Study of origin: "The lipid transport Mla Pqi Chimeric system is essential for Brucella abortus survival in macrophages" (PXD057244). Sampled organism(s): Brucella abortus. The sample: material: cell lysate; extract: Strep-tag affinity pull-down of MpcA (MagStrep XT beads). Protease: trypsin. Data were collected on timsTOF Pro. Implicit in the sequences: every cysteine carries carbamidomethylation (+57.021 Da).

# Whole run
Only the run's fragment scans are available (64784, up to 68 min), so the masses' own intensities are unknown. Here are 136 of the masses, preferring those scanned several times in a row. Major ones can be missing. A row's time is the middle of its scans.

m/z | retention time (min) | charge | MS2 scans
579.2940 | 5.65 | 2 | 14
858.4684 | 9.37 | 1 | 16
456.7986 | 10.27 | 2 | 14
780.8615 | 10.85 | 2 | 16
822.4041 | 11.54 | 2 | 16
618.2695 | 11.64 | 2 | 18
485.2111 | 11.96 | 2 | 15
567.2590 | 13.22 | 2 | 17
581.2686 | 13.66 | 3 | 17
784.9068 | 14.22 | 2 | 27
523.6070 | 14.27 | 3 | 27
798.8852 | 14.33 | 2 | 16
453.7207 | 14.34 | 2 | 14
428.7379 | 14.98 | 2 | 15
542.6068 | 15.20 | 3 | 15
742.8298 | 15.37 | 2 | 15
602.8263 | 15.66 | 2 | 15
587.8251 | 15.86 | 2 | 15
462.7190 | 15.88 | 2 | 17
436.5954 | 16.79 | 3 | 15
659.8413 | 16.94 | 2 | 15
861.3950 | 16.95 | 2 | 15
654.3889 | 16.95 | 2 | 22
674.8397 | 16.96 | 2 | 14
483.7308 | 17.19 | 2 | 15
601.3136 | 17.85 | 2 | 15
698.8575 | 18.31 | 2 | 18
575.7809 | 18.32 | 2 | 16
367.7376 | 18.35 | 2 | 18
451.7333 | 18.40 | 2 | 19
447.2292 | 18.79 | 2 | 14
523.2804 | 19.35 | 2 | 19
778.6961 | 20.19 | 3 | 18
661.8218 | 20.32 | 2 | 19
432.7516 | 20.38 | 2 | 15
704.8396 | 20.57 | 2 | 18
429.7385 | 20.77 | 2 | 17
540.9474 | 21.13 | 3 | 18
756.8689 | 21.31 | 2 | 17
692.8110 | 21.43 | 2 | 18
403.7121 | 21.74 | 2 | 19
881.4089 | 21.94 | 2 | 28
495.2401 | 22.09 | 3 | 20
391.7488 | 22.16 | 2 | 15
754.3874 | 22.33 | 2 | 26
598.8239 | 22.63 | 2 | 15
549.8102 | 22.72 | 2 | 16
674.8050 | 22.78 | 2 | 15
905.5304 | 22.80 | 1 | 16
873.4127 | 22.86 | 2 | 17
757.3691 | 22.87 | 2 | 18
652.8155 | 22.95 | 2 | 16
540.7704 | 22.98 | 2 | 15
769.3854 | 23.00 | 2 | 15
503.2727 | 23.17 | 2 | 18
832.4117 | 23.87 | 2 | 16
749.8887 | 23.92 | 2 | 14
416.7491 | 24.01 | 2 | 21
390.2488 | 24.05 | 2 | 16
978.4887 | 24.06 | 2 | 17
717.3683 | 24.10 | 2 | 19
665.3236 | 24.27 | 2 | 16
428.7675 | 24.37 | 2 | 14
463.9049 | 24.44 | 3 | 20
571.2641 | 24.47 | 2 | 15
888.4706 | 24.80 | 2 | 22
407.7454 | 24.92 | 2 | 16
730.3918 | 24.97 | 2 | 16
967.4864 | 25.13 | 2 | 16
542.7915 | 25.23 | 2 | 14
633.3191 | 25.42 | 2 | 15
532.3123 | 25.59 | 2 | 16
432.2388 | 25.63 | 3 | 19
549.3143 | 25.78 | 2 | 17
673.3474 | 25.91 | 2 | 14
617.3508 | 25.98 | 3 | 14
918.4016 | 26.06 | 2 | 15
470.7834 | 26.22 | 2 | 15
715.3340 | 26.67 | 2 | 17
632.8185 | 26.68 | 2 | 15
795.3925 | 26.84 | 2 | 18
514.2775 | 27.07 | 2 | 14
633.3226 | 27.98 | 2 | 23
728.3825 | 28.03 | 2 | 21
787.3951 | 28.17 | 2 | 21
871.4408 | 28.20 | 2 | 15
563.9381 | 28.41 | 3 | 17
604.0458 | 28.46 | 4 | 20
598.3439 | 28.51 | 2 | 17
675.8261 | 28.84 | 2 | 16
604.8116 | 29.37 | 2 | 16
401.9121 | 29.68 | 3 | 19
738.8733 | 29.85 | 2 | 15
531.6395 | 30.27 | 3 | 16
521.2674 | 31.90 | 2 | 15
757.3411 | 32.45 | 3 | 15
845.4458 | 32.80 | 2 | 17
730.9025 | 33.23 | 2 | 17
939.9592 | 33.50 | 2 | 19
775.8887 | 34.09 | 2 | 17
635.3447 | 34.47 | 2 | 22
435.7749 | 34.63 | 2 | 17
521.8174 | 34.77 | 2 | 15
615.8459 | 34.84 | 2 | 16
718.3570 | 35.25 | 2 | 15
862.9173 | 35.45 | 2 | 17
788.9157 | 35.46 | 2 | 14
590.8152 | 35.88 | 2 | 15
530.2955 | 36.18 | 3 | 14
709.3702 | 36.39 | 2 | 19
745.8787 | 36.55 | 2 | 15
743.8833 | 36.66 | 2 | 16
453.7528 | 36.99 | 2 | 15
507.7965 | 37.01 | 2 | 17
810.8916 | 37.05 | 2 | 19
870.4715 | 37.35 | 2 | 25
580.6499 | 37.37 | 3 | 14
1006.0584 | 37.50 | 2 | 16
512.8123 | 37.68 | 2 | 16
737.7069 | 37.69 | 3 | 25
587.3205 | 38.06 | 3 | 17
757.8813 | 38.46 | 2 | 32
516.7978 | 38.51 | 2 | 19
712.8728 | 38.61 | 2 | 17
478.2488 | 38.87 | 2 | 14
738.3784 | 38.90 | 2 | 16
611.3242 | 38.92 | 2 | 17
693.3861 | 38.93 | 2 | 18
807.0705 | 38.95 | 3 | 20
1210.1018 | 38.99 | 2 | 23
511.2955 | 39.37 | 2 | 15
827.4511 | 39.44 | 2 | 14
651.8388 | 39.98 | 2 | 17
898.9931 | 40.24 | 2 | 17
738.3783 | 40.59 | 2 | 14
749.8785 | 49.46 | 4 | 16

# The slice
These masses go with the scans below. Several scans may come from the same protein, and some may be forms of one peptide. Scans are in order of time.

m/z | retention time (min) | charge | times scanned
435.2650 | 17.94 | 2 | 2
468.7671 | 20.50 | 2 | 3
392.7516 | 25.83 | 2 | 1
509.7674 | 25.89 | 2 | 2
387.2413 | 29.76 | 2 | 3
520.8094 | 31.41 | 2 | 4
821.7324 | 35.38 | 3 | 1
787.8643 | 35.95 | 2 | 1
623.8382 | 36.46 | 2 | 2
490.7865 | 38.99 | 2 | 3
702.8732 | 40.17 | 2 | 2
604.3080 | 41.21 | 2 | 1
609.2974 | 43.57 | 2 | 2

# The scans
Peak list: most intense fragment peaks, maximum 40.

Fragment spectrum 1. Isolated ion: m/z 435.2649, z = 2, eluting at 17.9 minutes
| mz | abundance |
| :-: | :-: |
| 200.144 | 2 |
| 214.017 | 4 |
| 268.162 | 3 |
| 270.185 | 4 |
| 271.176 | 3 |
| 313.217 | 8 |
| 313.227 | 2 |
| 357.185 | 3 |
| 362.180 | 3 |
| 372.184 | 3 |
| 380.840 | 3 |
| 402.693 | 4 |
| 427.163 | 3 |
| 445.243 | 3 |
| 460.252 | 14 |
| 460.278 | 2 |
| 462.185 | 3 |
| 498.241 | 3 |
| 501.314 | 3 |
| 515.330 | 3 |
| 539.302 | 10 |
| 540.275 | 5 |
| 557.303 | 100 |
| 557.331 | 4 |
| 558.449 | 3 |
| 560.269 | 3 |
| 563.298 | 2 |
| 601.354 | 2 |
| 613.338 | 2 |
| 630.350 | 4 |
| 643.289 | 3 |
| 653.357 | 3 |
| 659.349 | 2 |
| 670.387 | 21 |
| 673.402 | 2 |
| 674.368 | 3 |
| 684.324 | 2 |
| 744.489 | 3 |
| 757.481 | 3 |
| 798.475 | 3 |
Matched peaks: {"y5": 557.30, "y6": 670.39, "y4": 460.25, "y5-NH3": 540.28, "y6-NH3": 653.36, "y7": 798.48, "b3": 313.23}
Interpretation: AKIPGIDR
Match confidence: confident
From: Hydroxyacylglutathione hydrolase (gloB, Q57AW2)

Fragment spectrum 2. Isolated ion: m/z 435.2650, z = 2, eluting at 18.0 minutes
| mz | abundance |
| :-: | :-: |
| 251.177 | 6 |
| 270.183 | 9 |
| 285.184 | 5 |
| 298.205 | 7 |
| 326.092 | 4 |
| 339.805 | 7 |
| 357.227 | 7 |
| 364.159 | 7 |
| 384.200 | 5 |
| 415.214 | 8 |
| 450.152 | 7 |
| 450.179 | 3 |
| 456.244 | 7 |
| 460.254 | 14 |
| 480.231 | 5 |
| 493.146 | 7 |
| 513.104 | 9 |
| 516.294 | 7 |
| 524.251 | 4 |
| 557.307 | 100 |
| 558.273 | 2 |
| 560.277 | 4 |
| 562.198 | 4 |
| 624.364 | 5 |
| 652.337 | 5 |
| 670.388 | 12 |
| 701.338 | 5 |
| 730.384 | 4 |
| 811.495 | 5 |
Same precursor as scan 1 and at about the same time. Shared peaks include that scan's y4, y5 and y6.
Matched peaks: {"y5": 557.31, "y4": 460.25, "y6": 670.39}
Interpretation: AKIPGIDR
Match confidence: probable
From: Hydroxyacylglutathione hydrolase (gloB, Q57AW2)

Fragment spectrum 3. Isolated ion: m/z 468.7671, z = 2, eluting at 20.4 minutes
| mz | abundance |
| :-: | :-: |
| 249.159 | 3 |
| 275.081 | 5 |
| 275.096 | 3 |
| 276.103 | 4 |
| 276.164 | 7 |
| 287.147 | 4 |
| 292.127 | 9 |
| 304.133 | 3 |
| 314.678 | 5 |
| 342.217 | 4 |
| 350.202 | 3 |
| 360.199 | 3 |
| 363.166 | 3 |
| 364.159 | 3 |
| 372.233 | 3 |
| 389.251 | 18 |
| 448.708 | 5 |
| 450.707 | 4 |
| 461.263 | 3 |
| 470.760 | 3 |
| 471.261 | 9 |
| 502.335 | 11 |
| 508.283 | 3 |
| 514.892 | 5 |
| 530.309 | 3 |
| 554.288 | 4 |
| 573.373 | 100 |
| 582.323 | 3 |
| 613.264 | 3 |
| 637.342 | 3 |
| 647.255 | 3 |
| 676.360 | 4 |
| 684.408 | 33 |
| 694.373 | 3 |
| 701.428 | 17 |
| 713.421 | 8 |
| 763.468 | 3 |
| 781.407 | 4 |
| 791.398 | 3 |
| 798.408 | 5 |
Matched peaks: {"y5": 573.37, "y3": 389.25, "y4": 502.34, "y2": 276.16}
Interpretation: EFSAILTR
Match confidence: probable
From: Transglycosylase SLT domain protein (BruAb1_0661, Q57E98)

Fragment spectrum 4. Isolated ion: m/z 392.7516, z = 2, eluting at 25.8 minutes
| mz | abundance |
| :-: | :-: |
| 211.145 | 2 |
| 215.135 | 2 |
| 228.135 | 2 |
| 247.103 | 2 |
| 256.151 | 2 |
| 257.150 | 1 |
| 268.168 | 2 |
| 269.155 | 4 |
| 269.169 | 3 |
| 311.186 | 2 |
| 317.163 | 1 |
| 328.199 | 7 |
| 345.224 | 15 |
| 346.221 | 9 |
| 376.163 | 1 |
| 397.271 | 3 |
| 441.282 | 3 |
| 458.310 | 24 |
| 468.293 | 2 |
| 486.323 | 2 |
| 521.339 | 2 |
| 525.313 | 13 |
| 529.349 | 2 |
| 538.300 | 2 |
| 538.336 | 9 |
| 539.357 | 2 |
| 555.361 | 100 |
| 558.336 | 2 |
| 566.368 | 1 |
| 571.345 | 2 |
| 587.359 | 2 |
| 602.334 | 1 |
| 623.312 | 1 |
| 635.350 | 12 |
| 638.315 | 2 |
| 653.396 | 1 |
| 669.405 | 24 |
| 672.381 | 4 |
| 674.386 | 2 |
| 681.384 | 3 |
Matched peaks: no assignments
Interpretation: none found

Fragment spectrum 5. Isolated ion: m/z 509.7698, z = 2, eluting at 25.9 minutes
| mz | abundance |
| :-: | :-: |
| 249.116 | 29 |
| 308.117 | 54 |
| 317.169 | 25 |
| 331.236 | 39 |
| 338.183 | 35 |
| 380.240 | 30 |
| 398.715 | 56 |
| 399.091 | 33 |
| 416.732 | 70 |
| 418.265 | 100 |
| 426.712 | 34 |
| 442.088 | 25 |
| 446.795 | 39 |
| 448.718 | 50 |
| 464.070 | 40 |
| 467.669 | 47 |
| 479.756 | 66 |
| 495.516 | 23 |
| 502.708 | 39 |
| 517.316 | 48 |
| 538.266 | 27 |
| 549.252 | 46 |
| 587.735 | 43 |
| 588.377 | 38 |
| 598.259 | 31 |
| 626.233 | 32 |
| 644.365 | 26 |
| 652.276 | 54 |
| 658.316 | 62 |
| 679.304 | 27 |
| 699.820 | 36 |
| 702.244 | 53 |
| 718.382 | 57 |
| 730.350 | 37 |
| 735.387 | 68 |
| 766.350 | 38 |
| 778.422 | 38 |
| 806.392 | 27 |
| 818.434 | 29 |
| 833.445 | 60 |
Matched peaks: {"y4": 418.27, "y8++": 416.73, "y7": 735.39, "y3": 331.24}
Interpretation: WPSTESLAK
Match confidence: probable
From: Peptidase, S24 family (BruAb2_0440, Q578S0)

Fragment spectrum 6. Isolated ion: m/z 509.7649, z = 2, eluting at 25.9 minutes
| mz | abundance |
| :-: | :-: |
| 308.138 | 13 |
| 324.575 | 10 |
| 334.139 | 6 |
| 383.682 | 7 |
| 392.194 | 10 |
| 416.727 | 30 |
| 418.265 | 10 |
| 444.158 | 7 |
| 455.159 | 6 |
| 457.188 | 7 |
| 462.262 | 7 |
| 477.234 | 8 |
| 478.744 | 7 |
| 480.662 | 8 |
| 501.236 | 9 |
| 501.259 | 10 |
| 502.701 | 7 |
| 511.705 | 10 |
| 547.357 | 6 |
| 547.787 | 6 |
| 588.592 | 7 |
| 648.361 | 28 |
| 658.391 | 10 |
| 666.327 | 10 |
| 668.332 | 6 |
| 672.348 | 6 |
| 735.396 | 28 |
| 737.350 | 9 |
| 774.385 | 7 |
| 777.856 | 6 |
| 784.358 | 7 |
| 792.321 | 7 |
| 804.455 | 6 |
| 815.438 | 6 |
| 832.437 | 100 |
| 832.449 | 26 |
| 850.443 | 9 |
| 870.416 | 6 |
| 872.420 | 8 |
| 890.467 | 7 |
The same precursor as scan 5 and at about the same time. Shared peaks include that scan's y4, y7 and y8++.
Matched peaks: {"y8": 832.44, "y8++": 416.73, "y6": 648.36, "y7": 735.40, "y4": 418.27, "prec-NH3++": 501.26, "b8": 872.42}
Interpretation: WPSTESLAK
Match confidence: confident
From: Peptidase, S24 family (BruAb2_0440, Q578S0)

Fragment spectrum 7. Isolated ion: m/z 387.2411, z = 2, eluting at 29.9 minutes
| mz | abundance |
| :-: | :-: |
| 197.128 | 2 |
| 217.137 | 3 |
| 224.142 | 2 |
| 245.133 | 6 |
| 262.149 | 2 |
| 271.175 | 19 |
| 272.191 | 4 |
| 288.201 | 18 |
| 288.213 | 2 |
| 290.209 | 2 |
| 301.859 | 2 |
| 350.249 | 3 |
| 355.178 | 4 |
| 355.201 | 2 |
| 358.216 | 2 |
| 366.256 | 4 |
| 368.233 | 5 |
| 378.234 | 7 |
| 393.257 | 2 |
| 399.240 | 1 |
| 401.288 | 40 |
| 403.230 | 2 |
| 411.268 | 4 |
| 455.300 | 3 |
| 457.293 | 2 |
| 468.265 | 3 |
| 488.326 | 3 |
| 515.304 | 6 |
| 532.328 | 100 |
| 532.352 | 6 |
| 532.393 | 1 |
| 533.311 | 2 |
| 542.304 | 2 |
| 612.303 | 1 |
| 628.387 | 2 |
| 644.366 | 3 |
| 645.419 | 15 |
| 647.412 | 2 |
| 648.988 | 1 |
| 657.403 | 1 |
Matched peaks: no assignments
Interpretation: unknown

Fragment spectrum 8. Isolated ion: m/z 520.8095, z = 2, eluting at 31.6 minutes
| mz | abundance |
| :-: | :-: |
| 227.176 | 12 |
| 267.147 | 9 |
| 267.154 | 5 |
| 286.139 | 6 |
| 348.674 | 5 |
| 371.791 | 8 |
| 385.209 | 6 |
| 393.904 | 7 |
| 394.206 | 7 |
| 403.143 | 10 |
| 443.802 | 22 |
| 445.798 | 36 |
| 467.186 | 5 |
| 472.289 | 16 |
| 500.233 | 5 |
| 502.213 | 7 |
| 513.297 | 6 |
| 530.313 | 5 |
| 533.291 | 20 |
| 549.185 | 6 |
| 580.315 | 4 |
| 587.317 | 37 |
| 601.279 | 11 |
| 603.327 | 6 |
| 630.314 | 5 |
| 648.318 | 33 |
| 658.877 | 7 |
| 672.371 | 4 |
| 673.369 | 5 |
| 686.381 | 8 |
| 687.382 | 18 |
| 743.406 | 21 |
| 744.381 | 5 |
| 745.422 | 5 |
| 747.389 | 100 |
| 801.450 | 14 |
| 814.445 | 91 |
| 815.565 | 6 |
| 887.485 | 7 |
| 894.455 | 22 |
Matched peaks: {"y8": 814.45, "y5": 587.32, "y7": 743.41, "y4": 472.29, "b2": 227.18, "y6": 686.38}
Interpretation: LIAGVDSLPR
Match confidence: confident
From: Peptidase, S24 family (BruAb2_0440, Q578S0)
Looks chimeric with: FFVDTADVK (2+), giving y5 533.29, y6 648.32, y7 747.39, y8 894.46

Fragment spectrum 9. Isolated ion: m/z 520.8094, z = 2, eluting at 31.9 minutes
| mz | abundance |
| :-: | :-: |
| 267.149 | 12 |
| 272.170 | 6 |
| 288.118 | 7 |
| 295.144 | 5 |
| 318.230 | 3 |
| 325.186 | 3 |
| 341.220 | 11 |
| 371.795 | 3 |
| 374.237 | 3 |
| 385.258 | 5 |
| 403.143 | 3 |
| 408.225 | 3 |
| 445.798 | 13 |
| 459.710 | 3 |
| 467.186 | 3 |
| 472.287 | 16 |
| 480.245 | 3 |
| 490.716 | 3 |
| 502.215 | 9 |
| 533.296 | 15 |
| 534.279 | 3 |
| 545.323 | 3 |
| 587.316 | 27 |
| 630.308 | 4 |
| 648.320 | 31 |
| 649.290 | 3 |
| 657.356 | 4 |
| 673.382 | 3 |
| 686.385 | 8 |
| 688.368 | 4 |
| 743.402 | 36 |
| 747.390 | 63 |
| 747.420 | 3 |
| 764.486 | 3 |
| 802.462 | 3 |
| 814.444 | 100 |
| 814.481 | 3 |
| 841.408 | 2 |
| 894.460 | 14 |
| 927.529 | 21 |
Same precursor as scan 8 and at about the same time. Shared peaks include that scan's y4, y5, y6, y7 and y8.
Matched peaks: {"y8": 814.44, "y7": 743.40, "y5": 587.32, "y9": 927.53, "y4": 472.29, "IAGV internal": 341.22, "y6": 686.39, "y2": 272.17, "y3": 385.26}
Interpretation: LIAGVDSLPR
Match confidence: confident
From: Peptidase, S24 family (BruAb2_0440, Q578S0)
Looks chimeric with: FFVDTADVK (2+), giving b2 295.14, y5 533.30, y6 648.32, y7 747.39, y8 894.46

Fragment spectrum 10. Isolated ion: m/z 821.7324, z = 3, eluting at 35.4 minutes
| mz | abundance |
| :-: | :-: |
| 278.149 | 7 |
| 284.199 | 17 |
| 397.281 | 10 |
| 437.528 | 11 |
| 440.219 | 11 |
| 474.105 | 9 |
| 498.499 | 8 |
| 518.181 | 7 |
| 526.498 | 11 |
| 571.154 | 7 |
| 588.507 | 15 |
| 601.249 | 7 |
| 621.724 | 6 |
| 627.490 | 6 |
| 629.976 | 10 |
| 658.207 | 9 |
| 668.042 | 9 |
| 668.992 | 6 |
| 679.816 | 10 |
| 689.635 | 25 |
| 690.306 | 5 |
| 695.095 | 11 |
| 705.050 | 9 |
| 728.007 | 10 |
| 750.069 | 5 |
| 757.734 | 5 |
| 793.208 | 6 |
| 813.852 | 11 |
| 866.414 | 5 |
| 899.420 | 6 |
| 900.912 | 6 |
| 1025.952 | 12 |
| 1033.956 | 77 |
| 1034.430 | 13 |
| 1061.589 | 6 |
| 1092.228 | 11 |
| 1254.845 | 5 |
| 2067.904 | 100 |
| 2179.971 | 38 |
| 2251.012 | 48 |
Matched peaks: {"y18++": 1033.96, "y20": 2251.01, "y19": 2179.97, "b3": 284.20, "b4": 397.28, "YCGH internal": 518.18, "y15++": 899.42, "y7": 866.41}
Interpretation: LVALPGDTALYCGHEYTQNNAR
Match confidence: possible
From: Hydroxyacylglutathione hydrolase (gloB, Q57AW2), if the peptide is right

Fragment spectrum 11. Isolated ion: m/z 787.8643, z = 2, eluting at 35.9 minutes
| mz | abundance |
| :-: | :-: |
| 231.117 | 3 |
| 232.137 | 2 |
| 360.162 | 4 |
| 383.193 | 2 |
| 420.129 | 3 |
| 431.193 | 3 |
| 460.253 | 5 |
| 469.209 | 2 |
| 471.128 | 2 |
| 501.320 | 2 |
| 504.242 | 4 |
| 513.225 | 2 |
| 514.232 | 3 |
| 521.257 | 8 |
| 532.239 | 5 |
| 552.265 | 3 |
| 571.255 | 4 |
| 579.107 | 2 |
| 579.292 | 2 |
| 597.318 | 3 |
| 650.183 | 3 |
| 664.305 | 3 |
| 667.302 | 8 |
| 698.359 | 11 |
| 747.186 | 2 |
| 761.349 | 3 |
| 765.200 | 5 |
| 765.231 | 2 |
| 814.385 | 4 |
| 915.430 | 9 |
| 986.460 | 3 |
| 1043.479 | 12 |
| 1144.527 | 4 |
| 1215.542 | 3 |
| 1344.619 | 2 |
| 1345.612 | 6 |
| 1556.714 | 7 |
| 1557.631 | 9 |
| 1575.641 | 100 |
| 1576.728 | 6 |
Matched peaks: {"y9": 1043.48, "y7": 915.43, "y5": 667.30, "b5": 532.24, "b3": 360.16, "b6-H2O": 571.26, "y10": 1144.53, "y6": 814.39, "b2": 231.12, "b4": 431.19, "y12-NH3++": 664.31, "y8": 986.46, "b5-H2O": 514.23, "y11": 1215.54, "b8": 761.35, "y12": 1344.62}
Interpretation: VMEATGATFDEFTR
Match confidence: confident
From: Peptidase, S24 family (BruAb2_0440, Q578S0)

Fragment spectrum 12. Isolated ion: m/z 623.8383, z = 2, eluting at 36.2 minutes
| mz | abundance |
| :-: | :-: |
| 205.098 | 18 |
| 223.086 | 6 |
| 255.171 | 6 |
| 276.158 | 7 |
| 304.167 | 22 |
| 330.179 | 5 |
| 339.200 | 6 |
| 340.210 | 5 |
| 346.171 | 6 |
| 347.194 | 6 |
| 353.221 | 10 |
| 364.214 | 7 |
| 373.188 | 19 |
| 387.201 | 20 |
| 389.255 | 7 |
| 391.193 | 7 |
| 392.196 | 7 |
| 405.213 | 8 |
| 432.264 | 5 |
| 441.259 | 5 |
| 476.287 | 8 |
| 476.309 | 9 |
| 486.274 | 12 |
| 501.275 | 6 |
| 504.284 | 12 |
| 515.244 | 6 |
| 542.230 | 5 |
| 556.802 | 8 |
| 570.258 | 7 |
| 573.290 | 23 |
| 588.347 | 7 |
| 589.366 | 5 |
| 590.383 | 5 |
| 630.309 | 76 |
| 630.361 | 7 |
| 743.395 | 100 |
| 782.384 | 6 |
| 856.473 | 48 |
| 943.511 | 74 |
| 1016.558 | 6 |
Matched peaks: {"y7": 743.40, "y6": 630.31, "y9": 943.51, "y8": 856.47, "y5": 573.29, "b3": 304.17, "b4-H2O": 373.19, "b2": 205.10, "b5-H2O": 486.27, "b5": 504.28, "a5": 476.29, "y2": 276.16, "b4": 391.19, "y3": 347.19}
Interpretation: FGVSIIGPEAEK
Match confidence: confident
From: Hydroxyacylglutathione hydrolase (gloB, Q57AW2)

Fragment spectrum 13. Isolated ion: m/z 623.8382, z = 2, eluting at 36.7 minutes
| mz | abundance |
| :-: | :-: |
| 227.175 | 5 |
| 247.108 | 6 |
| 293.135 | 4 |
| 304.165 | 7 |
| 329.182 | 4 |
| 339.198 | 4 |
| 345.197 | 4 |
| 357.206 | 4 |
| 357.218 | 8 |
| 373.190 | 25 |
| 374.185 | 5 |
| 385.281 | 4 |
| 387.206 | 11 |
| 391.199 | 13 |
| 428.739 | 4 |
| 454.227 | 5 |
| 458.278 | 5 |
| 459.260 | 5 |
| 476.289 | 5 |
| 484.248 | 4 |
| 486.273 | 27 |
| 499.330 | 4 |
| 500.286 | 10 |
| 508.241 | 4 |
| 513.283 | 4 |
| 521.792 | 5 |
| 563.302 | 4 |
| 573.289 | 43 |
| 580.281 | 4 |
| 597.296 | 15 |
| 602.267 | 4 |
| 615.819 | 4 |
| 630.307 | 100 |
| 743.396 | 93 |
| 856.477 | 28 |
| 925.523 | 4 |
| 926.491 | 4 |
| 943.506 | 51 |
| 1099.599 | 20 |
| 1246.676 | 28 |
The same precursor as scan 12 and at about the same time. Recurring here: that scan's b3, b4, y5, y6, y7, y8 and y9.
Matched peaks: {"y6": 630.31, "y7": 743.40, "y9": 943.51, "y5": 573.29, "y8": 856.48, "b5-H2O": 486.27, "b4-H2O": 373.19, "y11": 1099.60, "b4": 391.20, "b3": 304.17, "II internal": 227.18, "y10++": 521.79, "y10-NH3++": 513.28, "y8++": 428.74, "y9-NH3": 926.49, "y3-H2O": 329.18}
Interpretation: FGVSIIGPEAEK
Match confidence: confident
From: Hydroxyacylglutathione hydrolase (gloB, Q57AW2)

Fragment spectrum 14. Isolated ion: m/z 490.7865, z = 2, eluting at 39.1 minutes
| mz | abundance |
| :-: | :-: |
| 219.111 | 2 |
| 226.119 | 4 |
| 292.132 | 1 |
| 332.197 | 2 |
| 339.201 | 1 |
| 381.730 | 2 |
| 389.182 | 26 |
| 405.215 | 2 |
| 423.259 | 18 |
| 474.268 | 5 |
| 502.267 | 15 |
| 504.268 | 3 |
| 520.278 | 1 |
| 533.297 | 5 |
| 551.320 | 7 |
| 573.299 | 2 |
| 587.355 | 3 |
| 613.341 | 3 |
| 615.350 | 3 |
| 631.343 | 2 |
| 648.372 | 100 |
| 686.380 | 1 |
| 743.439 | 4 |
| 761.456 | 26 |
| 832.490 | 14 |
Matched peaks: no assignments
Interpretation: unassigned
Seems to contain ions of: FALPQYLK (2+), giving b2 219.11, b3 332.20, y3 423.26, y4 551.32, y5 648.37, y6 761.46, y7 832.49

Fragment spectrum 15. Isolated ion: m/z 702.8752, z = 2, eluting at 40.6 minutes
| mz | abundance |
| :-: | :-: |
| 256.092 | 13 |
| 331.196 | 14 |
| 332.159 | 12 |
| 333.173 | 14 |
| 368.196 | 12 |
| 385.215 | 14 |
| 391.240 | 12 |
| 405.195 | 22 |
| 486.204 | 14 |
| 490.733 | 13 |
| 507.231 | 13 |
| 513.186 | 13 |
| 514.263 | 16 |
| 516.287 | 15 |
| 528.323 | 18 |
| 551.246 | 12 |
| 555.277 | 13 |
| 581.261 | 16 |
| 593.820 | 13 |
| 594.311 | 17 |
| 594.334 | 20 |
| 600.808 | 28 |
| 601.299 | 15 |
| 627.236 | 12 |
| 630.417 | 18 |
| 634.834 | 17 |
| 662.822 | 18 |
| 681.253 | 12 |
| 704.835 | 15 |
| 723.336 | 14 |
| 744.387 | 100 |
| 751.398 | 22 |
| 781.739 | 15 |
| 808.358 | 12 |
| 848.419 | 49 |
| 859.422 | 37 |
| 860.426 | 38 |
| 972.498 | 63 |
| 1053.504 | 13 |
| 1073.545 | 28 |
Matched peaks: {"y7": 744.39, "y9": 972.50, "y8 iso1": 860.43, "y8": 859.42, "y10": 1073.55, "y11++": 593.82}
Interpretation: FALTIDPDNSALK
Match confidence: probable
From: Hydroxyacylglutathione hydrolase (gloB, Q57AW2)

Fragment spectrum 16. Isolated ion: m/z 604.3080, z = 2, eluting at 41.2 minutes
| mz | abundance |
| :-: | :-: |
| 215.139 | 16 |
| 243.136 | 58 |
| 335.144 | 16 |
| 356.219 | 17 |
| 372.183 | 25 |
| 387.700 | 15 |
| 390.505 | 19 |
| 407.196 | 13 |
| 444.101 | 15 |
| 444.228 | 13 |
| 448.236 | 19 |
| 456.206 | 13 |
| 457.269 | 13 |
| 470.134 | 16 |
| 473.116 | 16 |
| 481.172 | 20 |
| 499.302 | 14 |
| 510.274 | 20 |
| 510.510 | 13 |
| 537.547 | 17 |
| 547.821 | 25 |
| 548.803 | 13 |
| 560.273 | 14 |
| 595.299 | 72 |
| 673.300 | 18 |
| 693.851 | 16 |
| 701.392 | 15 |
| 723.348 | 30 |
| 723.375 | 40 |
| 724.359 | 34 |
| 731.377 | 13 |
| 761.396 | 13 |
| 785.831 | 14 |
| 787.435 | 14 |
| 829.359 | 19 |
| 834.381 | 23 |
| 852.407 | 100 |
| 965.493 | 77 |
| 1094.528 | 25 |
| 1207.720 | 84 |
Matched peaks: {"y6": 852.41, "y7": 965.49, "y4": 595.30, "b2": 243.14, "y5": 723.35, "y8": 1094.53, "y6-H2O": 834.38, "y3": 448.24, "b3": 356.22, "y2": 335.14, "a2": 215.14}
Interpretation: LEIEQFICR
Match confidence: confident
From: Hydroxyacylglutathione hydrolase (gloB, Q57AW2)

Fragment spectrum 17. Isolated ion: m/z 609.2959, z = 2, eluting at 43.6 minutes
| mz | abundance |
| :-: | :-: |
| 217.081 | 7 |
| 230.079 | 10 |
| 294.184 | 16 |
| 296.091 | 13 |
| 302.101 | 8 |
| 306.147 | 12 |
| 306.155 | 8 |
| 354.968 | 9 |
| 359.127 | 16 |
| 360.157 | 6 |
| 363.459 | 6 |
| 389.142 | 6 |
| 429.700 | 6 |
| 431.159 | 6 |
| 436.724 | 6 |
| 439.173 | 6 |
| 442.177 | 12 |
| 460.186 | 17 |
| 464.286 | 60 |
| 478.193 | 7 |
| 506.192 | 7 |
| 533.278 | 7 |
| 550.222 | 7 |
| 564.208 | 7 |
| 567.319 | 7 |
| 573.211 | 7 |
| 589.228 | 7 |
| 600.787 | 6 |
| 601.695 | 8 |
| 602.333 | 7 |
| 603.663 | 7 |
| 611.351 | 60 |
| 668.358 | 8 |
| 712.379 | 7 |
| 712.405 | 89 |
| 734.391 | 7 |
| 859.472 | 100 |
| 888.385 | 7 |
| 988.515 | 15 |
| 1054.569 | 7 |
Matched peaks: {"y7": 859.47, "y6": 712.41, "y4": 464.29, "y5": 611.35, "y2": 294.18, "b4": 359.13, "y8": 988.52, "TFG internal": 306.15, "b3": 230.08, "GDE internal": 302.10, "b6-H2O": 589.23, "a5": 478.19, "b5": 506.19, "prec-NH3++": 600.79}
Interpretation: GGDEFTFGLFK
Match confidence: confident
From: Hydroxyacylglutathione hydrolase (gloB, Q57AW2)

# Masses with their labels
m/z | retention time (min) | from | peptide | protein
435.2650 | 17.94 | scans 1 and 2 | AKIPGIDR | gloB
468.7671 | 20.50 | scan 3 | EFSAILTR | Transglycosylase SLT domain protein (Q57E98)
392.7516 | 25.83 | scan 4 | not assigned | -
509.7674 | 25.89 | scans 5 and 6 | WPSTESLAK | Peptidase, S24 family (Q578S0)
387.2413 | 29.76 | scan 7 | not assigned | -
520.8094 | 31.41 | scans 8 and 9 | LIAGVDSLPR | Peptidase, S24 family (Q578S0)
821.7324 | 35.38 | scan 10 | LVALPGDTALYCGHEYTQNNAR (uncertain) | gloB, if the peptide is right
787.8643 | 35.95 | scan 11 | VMEATGATFDEFTR | Peptidase, S24 family (Q578S0)
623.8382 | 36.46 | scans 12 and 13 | FGVSIIGPEAEK | gloB
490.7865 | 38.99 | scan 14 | not assigned | -
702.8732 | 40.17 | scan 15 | FALTIDPDNSALK | gloB
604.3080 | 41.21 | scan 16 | LEIEQFICR | gloB
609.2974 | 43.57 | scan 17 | GGDEFTFGLFK | gloB

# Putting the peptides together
- Scans 1, 2, 12, 13, 15, 16 and 17: 5 peptides of Hydroxyacylglutathione hydrolase (gloB, Q57AW2). These scans cover residues 5-13, 74-93, 97-107 and 182-194 of its 257 residues. Scan 10 may belong here too.
- Scans 5, 6, 8, 9 and 11: 3 peptides of Peptidase, S24 family (BruAb2_0440, Q578S0). These scans cover residues 50-82 of its 218 residues.